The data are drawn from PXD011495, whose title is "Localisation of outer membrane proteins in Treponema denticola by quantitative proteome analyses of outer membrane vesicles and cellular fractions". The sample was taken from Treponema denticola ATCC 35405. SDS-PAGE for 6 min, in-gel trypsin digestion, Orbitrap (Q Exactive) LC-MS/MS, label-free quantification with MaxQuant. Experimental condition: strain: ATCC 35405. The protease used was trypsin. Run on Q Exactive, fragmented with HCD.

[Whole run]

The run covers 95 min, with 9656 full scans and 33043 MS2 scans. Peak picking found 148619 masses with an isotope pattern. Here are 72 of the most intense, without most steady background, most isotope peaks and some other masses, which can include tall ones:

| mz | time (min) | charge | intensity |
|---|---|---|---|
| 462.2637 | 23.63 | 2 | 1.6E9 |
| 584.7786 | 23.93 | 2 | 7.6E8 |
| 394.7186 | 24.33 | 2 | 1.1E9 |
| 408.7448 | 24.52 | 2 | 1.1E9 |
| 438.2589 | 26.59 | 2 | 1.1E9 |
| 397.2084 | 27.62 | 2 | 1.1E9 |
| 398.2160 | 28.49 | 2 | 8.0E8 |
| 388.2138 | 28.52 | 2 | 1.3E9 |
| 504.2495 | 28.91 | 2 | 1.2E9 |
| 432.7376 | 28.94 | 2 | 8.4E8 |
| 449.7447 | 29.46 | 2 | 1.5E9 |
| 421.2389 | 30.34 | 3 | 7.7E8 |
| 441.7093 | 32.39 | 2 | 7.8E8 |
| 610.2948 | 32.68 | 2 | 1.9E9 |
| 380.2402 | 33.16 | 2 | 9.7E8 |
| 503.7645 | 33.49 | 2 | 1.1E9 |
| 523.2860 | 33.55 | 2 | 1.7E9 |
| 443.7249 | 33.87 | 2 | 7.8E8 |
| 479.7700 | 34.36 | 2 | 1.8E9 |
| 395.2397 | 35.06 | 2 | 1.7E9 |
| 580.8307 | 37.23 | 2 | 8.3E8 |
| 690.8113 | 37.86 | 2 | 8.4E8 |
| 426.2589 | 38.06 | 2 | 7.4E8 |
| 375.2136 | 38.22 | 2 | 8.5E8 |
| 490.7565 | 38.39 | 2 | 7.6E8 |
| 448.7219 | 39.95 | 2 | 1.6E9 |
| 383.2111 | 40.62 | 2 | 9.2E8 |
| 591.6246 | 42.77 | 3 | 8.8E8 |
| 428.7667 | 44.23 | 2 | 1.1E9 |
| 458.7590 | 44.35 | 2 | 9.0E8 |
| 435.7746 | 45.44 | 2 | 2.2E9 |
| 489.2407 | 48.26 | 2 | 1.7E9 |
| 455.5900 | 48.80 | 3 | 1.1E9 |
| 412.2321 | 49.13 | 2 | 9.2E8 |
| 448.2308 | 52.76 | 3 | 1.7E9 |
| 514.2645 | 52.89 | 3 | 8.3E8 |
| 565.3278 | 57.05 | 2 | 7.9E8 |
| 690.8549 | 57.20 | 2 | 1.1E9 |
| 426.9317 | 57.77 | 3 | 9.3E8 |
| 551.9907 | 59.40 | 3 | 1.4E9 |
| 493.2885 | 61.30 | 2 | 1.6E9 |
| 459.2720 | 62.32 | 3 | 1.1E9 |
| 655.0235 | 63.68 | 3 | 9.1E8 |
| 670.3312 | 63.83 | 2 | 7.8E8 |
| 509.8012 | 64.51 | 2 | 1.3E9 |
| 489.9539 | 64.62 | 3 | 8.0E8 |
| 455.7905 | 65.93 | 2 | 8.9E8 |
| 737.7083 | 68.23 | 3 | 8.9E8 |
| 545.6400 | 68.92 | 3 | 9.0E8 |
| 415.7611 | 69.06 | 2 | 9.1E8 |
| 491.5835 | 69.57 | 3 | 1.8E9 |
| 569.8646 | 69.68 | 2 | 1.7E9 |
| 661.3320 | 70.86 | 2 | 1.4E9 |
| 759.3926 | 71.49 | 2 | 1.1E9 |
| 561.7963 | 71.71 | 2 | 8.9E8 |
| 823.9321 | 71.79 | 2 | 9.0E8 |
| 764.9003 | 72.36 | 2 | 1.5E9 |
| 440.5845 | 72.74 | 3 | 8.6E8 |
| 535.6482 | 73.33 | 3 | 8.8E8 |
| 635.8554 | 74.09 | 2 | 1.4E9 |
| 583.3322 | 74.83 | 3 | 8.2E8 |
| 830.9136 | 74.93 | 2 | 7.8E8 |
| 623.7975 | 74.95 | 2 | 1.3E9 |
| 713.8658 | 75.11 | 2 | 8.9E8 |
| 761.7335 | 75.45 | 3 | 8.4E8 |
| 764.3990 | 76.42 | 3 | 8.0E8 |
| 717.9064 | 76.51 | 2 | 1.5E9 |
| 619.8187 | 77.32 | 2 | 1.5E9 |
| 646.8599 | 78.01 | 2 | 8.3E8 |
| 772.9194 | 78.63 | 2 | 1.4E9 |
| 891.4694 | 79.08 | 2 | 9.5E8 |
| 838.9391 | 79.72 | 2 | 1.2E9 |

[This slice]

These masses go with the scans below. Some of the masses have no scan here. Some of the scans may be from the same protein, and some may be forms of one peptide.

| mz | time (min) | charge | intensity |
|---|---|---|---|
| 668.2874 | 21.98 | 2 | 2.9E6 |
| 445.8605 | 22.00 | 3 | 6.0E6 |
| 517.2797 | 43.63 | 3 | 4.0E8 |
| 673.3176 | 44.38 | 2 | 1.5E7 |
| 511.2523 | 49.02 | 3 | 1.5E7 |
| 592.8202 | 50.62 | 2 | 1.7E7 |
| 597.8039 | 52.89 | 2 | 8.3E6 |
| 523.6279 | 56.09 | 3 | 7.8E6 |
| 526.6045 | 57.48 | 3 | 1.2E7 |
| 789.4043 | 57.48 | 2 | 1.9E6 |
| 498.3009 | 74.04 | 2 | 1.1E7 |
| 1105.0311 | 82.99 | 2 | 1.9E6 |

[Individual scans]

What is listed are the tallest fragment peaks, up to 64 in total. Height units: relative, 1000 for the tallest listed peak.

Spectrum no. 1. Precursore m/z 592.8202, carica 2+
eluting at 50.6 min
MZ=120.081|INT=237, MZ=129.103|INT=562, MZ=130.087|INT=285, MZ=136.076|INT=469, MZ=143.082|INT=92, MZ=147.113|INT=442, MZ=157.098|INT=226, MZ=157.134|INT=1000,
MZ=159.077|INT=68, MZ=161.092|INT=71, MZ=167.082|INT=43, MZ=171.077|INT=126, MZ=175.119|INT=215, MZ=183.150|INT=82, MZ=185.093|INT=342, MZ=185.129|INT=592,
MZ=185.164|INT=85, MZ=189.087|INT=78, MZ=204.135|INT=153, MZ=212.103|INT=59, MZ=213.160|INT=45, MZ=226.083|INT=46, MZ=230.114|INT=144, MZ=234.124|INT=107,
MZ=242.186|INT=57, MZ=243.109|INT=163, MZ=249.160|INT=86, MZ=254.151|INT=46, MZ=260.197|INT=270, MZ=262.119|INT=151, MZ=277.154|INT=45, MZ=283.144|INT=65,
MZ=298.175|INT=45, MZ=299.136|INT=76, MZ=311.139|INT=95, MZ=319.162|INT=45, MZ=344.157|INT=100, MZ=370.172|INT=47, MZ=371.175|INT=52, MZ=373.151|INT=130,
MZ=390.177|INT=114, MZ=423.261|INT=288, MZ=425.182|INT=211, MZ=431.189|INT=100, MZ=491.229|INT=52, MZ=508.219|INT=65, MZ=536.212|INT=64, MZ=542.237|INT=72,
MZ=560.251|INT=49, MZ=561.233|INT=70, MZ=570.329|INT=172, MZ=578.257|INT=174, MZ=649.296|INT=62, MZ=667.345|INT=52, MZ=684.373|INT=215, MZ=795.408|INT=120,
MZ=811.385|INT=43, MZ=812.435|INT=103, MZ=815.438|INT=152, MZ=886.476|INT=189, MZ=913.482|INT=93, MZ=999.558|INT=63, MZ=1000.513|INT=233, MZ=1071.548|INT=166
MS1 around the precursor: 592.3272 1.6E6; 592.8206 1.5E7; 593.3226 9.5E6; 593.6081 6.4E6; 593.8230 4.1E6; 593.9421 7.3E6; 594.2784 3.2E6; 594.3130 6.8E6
Labelled peaks: 147.113 -> y1 +K; 260.197 -> y2 +L; 423.261 -> y3 +Y; 570.329 -> y4 +F; 684.373 -> y5 +N; 812.435 -> y6 +Q; 913.482 -> y7 +T; 1000.513 -> y8 +S; 1071.548 -> y9 +A; 185.129 -> b2 +IA; 129.103 -> y1-H2O; 130.087 -> y1-NH3; 242.186 -> y2-H2O; 667.345 -> y5-NH3; 795.408 -> y6-NH3; 254.151 -> b3-H2O; 157.134 -> a2; 159.077 -> int. AS; 161.092 -> int. ST-CO; 171.077 -> int. ST-H2O; 189.087 -> int. ST; 212.103 -> int. TQ-H2O; 230.114 -> int. TQ; 234.124 -> int. NF-CO; 243.109 -> int. QN; 249.160 -> int. YL-CO; 262.119 -> int. NF; 277.154 -> int. YL; 283.144 -> int. FY-CO; 311.139 -> int. FY; 344.157 -> int. TQN; 390.177 -> int. QNF; 425.182 -> int. NFY; 431.189 -> int. STQN; 491.229 -> int. TQNF; 120.081 -> immonium F; 136.076 -> immonium Y
Proposed peptide: IASTQNFYLK (0.99)

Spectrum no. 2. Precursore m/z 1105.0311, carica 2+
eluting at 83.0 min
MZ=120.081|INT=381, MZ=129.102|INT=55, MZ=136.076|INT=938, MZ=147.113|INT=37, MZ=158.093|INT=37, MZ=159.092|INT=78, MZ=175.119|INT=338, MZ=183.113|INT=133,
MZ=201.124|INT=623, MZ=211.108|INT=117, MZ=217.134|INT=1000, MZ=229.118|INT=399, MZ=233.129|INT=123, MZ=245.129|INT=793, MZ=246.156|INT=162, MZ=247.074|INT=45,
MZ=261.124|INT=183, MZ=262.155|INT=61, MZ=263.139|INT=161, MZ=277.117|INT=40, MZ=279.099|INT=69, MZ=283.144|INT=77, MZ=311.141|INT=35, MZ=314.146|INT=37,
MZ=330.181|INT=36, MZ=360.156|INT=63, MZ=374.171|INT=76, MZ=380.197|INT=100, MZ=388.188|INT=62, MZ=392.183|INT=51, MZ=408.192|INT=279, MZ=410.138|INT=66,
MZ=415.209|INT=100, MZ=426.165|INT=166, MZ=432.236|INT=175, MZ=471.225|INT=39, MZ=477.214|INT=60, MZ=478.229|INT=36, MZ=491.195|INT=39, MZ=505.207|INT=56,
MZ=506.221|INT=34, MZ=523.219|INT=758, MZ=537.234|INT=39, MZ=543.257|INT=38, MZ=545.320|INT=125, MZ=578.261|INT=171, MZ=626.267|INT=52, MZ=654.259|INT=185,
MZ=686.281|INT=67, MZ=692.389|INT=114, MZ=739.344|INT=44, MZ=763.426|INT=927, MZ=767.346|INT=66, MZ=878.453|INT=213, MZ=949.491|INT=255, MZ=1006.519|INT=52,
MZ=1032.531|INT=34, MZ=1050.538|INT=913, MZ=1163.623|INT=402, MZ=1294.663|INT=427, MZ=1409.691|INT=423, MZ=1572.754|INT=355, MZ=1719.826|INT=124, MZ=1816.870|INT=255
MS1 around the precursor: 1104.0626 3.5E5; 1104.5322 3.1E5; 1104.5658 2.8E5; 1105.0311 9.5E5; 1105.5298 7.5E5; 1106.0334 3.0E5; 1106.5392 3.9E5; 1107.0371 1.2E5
Labelled peaks: 175.119 -> y1 +R; 246.156 -> y2 +A; 432.236 -> y3 +W; 545.320 -> y4 +L; 692.389 -> y5 +F; 763.426 -> y6 +A; 878.453 -> y7 +D; 949.491 -> y8 +A; 1050.538 -> y9 +T; 1163.623 -> y10 +I; 1294.663 -> y11 +M; 1409.691 -> y12 +D; 1572.754 -> y13 +Y; 1719.826 -> y14 +F; 1816.870 -> y15 +P; 229.118 -> b2 +EV; 392.183 -> b3 +Y; 158.093 -> y1-NH3; 415.209 -> y3-NH3; 1032.531 -> y9-H2O; 211.108 -> b2-H2O; 374.171 -> b3-H2O; 471.225 -> b4-H2O; 201.124 -> a2; 217.134 -> int. PF-CO; 233.129 -> int. YP-CO; 245.129 -> int. PF; 247.074 -> int. DM; 261.124 -> int. YP; 263.139 -> int. VY; 279.099 -> int. YD; 283.144 -> int. FY-CO; 311.141 -> int. FY; 360.156 -> int. DMI; 408.192 -> int. YPF; 410.138 -> int. YDM; 426.165 -> int. FYD; 523.219 -> int. PFYD; 654.259 -> int. PFYDM; 767.346 -> int. PFYDMI; 120.081 -> immonium F; 136.076 -> immonium Y; 159.092 -> immonium W
Proposed peptide: EVYPFYDMITADAFLWAR at M+1 (0.99)

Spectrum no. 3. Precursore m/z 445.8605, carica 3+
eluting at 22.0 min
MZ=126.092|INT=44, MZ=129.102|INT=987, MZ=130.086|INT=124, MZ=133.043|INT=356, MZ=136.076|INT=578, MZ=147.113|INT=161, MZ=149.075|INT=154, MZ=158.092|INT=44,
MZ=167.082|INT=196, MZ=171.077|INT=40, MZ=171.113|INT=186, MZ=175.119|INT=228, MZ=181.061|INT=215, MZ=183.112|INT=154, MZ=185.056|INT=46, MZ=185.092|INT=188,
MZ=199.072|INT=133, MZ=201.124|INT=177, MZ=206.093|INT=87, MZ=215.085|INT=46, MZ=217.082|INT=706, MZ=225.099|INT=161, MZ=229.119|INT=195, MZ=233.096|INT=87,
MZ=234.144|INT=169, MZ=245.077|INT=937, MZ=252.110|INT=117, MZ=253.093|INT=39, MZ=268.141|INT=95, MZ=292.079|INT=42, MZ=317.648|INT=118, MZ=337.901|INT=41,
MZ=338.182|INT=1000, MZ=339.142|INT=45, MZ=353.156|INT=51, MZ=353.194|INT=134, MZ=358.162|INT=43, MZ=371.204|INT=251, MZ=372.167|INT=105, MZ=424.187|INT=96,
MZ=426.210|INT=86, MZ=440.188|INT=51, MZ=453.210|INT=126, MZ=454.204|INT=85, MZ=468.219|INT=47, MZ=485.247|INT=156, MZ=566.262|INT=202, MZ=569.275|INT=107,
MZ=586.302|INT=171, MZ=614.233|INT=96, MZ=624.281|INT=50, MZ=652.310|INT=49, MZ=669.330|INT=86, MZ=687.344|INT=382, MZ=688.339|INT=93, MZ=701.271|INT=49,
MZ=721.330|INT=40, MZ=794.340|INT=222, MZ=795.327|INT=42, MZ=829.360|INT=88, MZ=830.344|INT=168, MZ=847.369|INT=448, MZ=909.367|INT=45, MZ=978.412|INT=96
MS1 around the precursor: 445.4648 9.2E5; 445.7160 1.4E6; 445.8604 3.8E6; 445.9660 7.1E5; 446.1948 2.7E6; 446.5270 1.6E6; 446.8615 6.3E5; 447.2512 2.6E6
Labelled peaks: 147.113 -> y1 +K; 234.144 -> y2 +S; 371.204 -> y3 +H; 485.247 -> y4 +N; 687.344 -> y6 +TT; 847.369 -> y7 +C[+57.0215]; 424.187 -> y7^2; 978.412 -> y8 +M; 229.119 -> b2 +ID; 358.162 -> b3 +E; 129.102 -> y1-H2O; 130.086 -> y1-NH3; 353.194 -> y3-H2O; 468.219 -> y4-NH3; 669.330 -> y6-H2O; 829.360 -> y7-H2O; 830.344 -> y7-NH3; 201.124 -> a2; 440.188 -> prec-NH3^3; 339.142 -> int. NHS; 353.156 -> int. TNH; 454.204 -> int. TTNH; 133.043 -> immonium C(cam)
Proposed peptide: IDEMC[+57.0215]TTNHSK (0.99)

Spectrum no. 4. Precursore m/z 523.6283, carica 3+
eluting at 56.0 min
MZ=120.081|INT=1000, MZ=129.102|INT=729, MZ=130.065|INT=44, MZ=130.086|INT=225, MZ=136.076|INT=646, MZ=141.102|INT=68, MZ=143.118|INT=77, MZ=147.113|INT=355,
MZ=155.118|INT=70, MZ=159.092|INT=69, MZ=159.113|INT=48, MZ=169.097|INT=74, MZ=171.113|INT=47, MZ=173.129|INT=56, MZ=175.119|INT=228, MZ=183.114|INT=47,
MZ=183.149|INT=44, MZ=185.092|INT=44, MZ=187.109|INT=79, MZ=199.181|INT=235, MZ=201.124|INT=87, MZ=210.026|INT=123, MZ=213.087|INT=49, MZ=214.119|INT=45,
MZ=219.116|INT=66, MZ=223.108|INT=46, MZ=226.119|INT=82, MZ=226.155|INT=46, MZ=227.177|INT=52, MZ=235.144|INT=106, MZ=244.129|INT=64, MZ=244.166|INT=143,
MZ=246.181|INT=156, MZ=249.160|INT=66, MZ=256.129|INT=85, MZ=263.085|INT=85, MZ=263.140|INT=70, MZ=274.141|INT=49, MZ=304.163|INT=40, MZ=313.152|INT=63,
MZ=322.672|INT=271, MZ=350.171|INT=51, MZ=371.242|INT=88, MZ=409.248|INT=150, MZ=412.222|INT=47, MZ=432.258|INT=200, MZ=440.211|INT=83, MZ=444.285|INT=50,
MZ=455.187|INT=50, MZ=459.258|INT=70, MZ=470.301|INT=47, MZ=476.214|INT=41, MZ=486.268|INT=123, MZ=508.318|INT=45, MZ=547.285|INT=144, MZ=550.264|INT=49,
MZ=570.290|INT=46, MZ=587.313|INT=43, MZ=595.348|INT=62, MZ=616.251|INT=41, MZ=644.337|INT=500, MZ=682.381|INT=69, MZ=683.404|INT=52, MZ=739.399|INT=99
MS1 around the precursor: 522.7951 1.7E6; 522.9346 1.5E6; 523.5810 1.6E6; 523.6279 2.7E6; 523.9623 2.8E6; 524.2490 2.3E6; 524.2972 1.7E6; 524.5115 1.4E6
Labelled peaks: 147.113 -> y1 +K; 246.181 -> y2 +V; 409.248 -> y3 +Y; 508.318 -> y4 +V; 595.348 -> y5 +S; 682.381 -> y6 +S; 739.399 -> y7 +G; 227.177 -> b2 +II; 470.301 -> b4 +KD; 683.404 -> b6 +VN; 129.102 -> y1-H2O; 130.086 -> y1-NH3; 199.181 -> a2; 256.129 -> int. SSV-H2O; 274.141 -> int. SSV; 350.171 -> int. SVY; 476.214 -> int. DVNF; 120.081 -> immonium F; 136.076 -> immonium Y
Proposed peptide: IIKDVNFGSSVYVK (0.99)

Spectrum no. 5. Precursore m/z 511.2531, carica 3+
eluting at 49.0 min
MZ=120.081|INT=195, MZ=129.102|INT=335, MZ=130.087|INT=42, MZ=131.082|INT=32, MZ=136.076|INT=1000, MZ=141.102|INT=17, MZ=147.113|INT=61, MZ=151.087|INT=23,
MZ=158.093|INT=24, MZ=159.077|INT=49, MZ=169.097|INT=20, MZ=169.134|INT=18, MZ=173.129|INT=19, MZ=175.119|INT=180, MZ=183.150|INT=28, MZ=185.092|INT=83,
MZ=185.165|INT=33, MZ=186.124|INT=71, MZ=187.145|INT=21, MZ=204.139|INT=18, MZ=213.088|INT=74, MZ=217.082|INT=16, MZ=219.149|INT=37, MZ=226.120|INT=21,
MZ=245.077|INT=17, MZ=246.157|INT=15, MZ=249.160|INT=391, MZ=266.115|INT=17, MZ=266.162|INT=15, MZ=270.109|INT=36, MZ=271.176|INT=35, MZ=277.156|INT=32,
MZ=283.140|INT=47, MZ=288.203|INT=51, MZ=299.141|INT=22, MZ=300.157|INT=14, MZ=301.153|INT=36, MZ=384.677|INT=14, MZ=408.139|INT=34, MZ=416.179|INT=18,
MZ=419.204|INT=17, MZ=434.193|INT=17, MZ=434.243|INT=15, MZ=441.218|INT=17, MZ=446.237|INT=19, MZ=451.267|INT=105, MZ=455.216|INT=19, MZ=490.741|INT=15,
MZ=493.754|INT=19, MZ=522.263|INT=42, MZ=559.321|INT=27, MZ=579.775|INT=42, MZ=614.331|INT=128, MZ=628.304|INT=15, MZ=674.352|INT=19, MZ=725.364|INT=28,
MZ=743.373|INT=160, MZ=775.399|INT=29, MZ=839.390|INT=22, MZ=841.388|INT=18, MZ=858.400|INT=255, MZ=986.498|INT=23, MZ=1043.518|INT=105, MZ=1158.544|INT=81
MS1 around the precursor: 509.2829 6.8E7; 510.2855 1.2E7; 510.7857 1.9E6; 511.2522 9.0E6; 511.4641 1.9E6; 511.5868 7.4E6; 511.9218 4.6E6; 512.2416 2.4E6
Labelled peaks: 175.119 -> y1 +R; 288.203 -> y2 +I; 451.267 -> y3 +Y; 614.331 -> y4 +Y; 743.373 -> y5 +E; 858.400 -> y6 +D; 986.498 -> y7 +K; 493.754 -> y7^2; 1043.518 -> y8 +G; 522.263 -> y8^2; 1158.544 -> y9 +D; 579.775 -> y9^2; 628.304 -> y10^2 +P; 419.204 -> y10^3; 277.156 -> b2 +YL; 674.352 -> b6; 158.093 -> y1-NH3; 271.176 -> y2-NH3; 434.243 -> y3-NH3; 725.364 -> y5-H2O; 249.160 -> a2; 185.092 -> int. PD-CO; 186.124 -> int. GK; 213.088 -> int. PD; 217.082 -> int. DE-CO; 245.077 -> int. DE; 270.109 -> int. PDG; 301.153 -> int. DGK; 408.139 -> int. DEY; 416.179 -> int. DGKD; 136.076 -> immonium Y
Proposed peptide: YLPDGKDEYYIR (0.99)

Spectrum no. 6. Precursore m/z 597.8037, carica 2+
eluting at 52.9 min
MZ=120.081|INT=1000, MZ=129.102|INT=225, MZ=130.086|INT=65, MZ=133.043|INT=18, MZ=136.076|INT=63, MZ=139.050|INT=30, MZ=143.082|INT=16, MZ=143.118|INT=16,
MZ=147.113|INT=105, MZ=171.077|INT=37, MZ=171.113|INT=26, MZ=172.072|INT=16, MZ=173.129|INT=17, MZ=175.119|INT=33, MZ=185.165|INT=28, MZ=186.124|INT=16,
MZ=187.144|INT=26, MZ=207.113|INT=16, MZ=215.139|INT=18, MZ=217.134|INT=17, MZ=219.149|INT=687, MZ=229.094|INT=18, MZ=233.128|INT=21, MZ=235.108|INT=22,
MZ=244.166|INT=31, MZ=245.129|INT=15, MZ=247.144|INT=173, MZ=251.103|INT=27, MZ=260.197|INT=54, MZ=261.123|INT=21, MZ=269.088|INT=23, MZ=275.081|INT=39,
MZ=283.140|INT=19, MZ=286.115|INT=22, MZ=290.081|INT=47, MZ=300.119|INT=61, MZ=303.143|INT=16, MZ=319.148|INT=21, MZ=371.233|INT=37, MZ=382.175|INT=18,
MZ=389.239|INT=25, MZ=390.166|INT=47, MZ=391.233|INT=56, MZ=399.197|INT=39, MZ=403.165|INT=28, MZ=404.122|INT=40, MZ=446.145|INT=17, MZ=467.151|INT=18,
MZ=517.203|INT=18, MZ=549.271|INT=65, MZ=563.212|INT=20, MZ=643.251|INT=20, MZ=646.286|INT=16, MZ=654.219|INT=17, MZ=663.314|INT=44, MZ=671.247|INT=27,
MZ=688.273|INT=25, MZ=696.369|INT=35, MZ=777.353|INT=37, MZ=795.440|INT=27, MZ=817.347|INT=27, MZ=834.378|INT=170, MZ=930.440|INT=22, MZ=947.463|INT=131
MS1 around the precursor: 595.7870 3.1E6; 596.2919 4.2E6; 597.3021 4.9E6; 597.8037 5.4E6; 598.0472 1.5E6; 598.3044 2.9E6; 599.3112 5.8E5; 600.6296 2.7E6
Labelled peaks: 147.113 -> y1 +K; 260.197 -> y2 +L; 389.239 -> y3 +E; 549.271 -> y4 +C[+57.0215]; 663.314 -> y5 +N; 777.353 -> y6 +N; 834.378 -> y7 +G; 947.463 -> y8 +L; 247.144 -> b2 +FV; 129.102 -> y1-H2O; 130.086 -> y1-NH3; 371.233 -> y3-H2O; 646.286 -> y5-NH3; 817.347 -> y7-NH3; 930.440 -> y8-NH3; 219.149 -> a2; 143.118 -> int. LG-CO; 171.113 -> int. LG; 172.072 -> int. GN; 229.094 -> int. NN; 275.081 -> int. NC[+57.0215]; 286.115 -> int. GNN; 290.081 -> int. C[+57.0215]E; 399.197 -> int. LGNN; 403.165 -> int. C[+57.0215]EL; 404.122 -> int. NC[+57.0215]E; 446.145 -> int. GNNC[+57.0215]; 120.081 -> immonium F; 133.043 -> immonium C(cam)
Proposed peptide: FVLGNNC[+57.0215]ELK at M+1 (0.99)

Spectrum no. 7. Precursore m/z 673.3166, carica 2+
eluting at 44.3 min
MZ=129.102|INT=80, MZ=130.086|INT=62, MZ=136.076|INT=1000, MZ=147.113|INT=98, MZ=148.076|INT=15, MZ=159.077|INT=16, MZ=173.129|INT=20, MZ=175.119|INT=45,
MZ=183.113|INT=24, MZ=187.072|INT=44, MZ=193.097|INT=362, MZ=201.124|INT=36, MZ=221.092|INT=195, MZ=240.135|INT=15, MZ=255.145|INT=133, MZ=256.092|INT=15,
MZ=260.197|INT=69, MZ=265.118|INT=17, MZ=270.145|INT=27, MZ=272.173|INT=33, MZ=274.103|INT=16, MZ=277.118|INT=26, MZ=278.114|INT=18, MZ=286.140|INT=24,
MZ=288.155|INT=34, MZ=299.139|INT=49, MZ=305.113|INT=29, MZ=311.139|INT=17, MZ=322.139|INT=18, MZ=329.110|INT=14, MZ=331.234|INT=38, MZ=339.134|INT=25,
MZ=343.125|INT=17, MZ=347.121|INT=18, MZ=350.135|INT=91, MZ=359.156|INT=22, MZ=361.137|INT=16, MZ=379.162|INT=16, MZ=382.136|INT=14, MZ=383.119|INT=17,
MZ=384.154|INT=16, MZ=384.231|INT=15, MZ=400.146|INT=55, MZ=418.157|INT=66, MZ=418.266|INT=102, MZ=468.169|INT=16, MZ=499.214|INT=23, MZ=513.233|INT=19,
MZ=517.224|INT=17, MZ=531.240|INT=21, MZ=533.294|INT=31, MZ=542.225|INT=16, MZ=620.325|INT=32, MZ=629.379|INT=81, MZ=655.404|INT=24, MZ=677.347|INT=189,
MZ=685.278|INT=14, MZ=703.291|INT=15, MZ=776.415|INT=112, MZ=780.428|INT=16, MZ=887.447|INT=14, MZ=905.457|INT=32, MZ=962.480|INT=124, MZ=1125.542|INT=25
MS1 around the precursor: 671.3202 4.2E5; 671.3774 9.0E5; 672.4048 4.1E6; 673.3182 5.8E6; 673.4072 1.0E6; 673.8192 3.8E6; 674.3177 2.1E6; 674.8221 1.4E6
Labelled peaks: 147.113 -> y1 +K; 260.197 -> y2 +I; 331.234 -> y3 +A; 418.266 -> y4 +S; 533.294 -> y5 +D; 620.325 -> y6 +S; 677.347 -> y7 +G; 776.415 -> y8 +V; 905.457 -> y9 +E; 962.480 -> y10 +G; 1125.542 -> y11 +Y; 221.092 -> b2 +GY; 384.154 -> b3 +Y; 129.102 -> y1-H2O; 130.086 -> y1-NH3; 887.447 -> y9-H2O; 193.097 -> a2; 159.077 -> int. SA; 187.072 -> int. GE; 256.092 -> int. DSA-H2O; 274.103 -> int. DSA; 286.140 -> int. GEV; 347.121 -> int. GSDS; 350.135 -> int. YGE; 359.156 -> int. VGSD; 361.137 -> int. SDSA; 136.076 -> immonium Y
Proposed peptide: GYYGEVGSDSAIK (0.99)

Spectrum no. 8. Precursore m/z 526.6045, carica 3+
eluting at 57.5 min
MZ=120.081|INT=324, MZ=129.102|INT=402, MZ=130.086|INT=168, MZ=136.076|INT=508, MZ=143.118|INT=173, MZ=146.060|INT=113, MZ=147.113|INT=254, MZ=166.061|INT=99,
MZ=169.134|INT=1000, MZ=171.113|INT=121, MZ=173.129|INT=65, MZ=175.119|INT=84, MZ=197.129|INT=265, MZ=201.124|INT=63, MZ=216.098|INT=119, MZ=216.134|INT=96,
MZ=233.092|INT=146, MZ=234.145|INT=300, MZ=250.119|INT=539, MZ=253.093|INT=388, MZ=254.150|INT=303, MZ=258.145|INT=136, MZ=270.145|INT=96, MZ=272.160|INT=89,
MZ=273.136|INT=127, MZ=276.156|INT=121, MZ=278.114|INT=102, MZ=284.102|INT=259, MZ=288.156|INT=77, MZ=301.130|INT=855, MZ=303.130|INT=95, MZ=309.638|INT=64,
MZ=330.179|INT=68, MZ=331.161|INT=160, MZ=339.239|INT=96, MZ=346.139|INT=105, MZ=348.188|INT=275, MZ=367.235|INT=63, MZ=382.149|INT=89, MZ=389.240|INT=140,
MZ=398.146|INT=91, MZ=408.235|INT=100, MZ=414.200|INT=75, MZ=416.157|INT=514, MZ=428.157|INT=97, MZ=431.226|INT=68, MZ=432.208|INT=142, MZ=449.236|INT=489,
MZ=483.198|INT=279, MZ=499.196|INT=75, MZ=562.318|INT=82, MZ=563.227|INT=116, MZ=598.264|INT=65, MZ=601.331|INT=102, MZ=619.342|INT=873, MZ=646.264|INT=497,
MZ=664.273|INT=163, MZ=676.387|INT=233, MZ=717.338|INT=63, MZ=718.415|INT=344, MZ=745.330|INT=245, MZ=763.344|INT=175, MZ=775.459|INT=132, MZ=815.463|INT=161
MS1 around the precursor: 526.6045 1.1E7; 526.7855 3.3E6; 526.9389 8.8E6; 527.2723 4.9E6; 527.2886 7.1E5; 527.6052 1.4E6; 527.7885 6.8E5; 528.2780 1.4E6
Labelled peaks: 147.113 -> y1 +K; 234.145 -> y2 +S; 348.188 -> y3 +N; 449.236 -> y4 +T; 562.318 -> y5 +I; 619.342 -> y6 +G; 718.415 -> y7 +V; 815.463 -> y8 +P; 408.235 -> y8^2; 301.130 -> b2 +YH; 416.157 -> b3 +D; 563.227 -> b4 +F; 664.273 -> b5 +T; 763.344 -> b6 +V; 129.102 -> y1-H2O; 130.086 -> y1-NH3; 216.134 -> y2-H2O; 330.179 -> y3-H2O; 331.161 -> y3-NH3; 431.226 -> y4-H2O; 432.208 -> y4-NH3; 601.331 -> y6-H2O; 398.146 -> b3-H2O; 646.264 -> b5-H2O; 745.330 -> b6-H2O; 273.136 -> a2; 143.118 -> int. GI-CO; 169.134 -> int. VP-CO; 171.113 -> int. GI; 173.129 -> int. TV-CO; 197.129 -> int. VP; 201.124 -> int. TV; 216.098 -> int. TN; 253.093 -> int. HD; 254.150 -> int. PVG; 272.160 -> int. GIT; 303.130 -> int. TNS; 367.235 -> int. PVGI; 120.081 -> immonium F; 136.076 -> immonium Y
Proposed peptide: YHDFTVPVGITNSK (0.99)

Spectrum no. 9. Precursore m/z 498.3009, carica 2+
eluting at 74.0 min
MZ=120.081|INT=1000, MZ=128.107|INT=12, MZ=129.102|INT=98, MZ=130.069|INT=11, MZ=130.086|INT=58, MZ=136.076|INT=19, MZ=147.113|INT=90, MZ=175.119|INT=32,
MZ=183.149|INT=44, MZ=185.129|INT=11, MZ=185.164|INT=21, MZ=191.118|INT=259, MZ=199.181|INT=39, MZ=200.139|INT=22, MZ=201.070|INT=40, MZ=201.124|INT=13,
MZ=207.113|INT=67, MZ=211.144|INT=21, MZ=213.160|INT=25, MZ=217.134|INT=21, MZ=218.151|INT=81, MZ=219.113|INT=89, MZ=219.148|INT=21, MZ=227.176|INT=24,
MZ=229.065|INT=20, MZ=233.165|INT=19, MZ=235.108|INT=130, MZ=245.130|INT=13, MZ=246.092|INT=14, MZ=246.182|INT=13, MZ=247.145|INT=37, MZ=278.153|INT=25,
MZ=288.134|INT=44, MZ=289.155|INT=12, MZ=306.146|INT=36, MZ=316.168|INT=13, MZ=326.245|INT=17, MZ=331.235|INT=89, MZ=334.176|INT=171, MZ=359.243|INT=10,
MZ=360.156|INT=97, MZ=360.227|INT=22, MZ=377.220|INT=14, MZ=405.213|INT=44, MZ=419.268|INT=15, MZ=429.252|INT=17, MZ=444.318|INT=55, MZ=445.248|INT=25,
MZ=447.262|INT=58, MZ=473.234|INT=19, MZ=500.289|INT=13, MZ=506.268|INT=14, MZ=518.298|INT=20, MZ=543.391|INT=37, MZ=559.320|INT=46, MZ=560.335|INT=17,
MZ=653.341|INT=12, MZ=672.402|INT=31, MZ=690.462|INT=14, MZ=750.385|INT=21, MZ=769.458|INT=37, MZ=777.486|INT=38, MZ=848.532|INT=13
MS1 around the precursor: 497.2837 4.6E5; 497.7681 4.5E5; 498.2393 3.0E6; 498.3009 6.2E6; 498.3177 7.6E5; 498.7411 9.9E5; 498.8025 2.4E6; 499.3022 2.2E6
Labelled peaks: 147.113 -> y1 +K; 218.151 -> y2 +A; 331.235 -> y3 +L; 444.318 -> y4 +I; 543.391 -> y5 +V; 690.462 -> y6 +F; 777.486 -> y7 +S; 848.532 -> y8 +A; 219.113 -> b2 +FA; 306.146 -> b3 +S; 129.102 -> y1-H2O; 130.086 -> y1-NH3; 200.139 -> y2-H2O; 201.124 -> y2-NH3; 288.134 -> b3-H2O; 191.118 -> a2; 278.153 -> a3; 185.129 -> int. LA; 185.164 -> int. VI-CO; 199.181 -> int. IL-CO; 207.113 -> int. SF-CO; 213.160 -> int. VI; 219.148 -> int. FV-CO; 227.176 -> int. IL; 235.108 -> int. SF; 247.145 -> int. FV; 316.168 -> int. SFV-H2O; 326.245 -> int. VIL; 334.176 -> int. SFV; 360.227 -> int. FVI; 405.213 -> int. ASFV; 447.262 -> int. SFVI; 120.081 -> immonium F
Proposed peptide: FASFVILAK (0.99)

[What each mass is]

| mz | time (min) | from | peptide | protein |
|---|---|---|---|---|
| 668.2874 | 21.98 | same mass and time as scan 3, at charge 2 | IDEMC[+57.0215]TTNHSK | DUF4954 domain-containing protein (Q73PF3) |
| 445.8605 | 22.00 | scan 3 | IDEMC[+57.0215]TTNHSK | DUF4954 domain-containing protein (Q73PF3) |
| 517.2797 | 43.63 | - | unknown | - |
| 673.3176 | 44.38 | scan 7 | GYYGEVGSDSAIK | DUF4954 domain-containing protein (Q73PF3) |
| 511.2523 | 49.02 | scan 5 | YLPDGKDEYYIR | DUF4954 domain-containing protein (Q73PF3) |
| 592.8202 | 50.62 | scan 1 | IASTQNFYLK | DUF4954 domain-containing protein (Q73PF3) |
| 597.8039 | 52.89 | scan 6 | FVLGNNC[+57.0215]ELK at M+1 | DUF4954 domain-containing protein (Q73PF3) |
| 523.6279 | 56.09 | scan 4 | IIKDVNFGSSVYVK | DUF4954 domain-containing protein (Q73PF3) |
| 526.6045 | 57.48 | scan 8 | YHDFTVPVGITNSK | DUF4954 domain-containing protein (Q73PF3) |
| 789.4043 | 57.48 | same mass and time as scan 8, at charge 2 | YHDFTVPVGITNSK | DUF4954 domain-containing protein (Q73PF3) |
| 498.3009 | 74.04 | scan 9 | FASFVILAK | DUF4954 domain-containing protein (Q73PF3) |
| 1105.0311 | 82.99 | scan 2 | EVYPFYDMITADAFLWAR at M+1 | DUF4954 domain-containing protein (Q73PF3) |

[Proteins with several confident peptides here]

- Scans 1, 2, 3, 4, 5, 6, 7, 8 and 9: 9 peptides of DUF4954 domain-containing protein (TDE_0846, Q73PF3). These scans cover residues 18-29, 86-109, 141-151, 179-196, 220-232, 236-249, 295-304 and 393-401 of its 720 residues.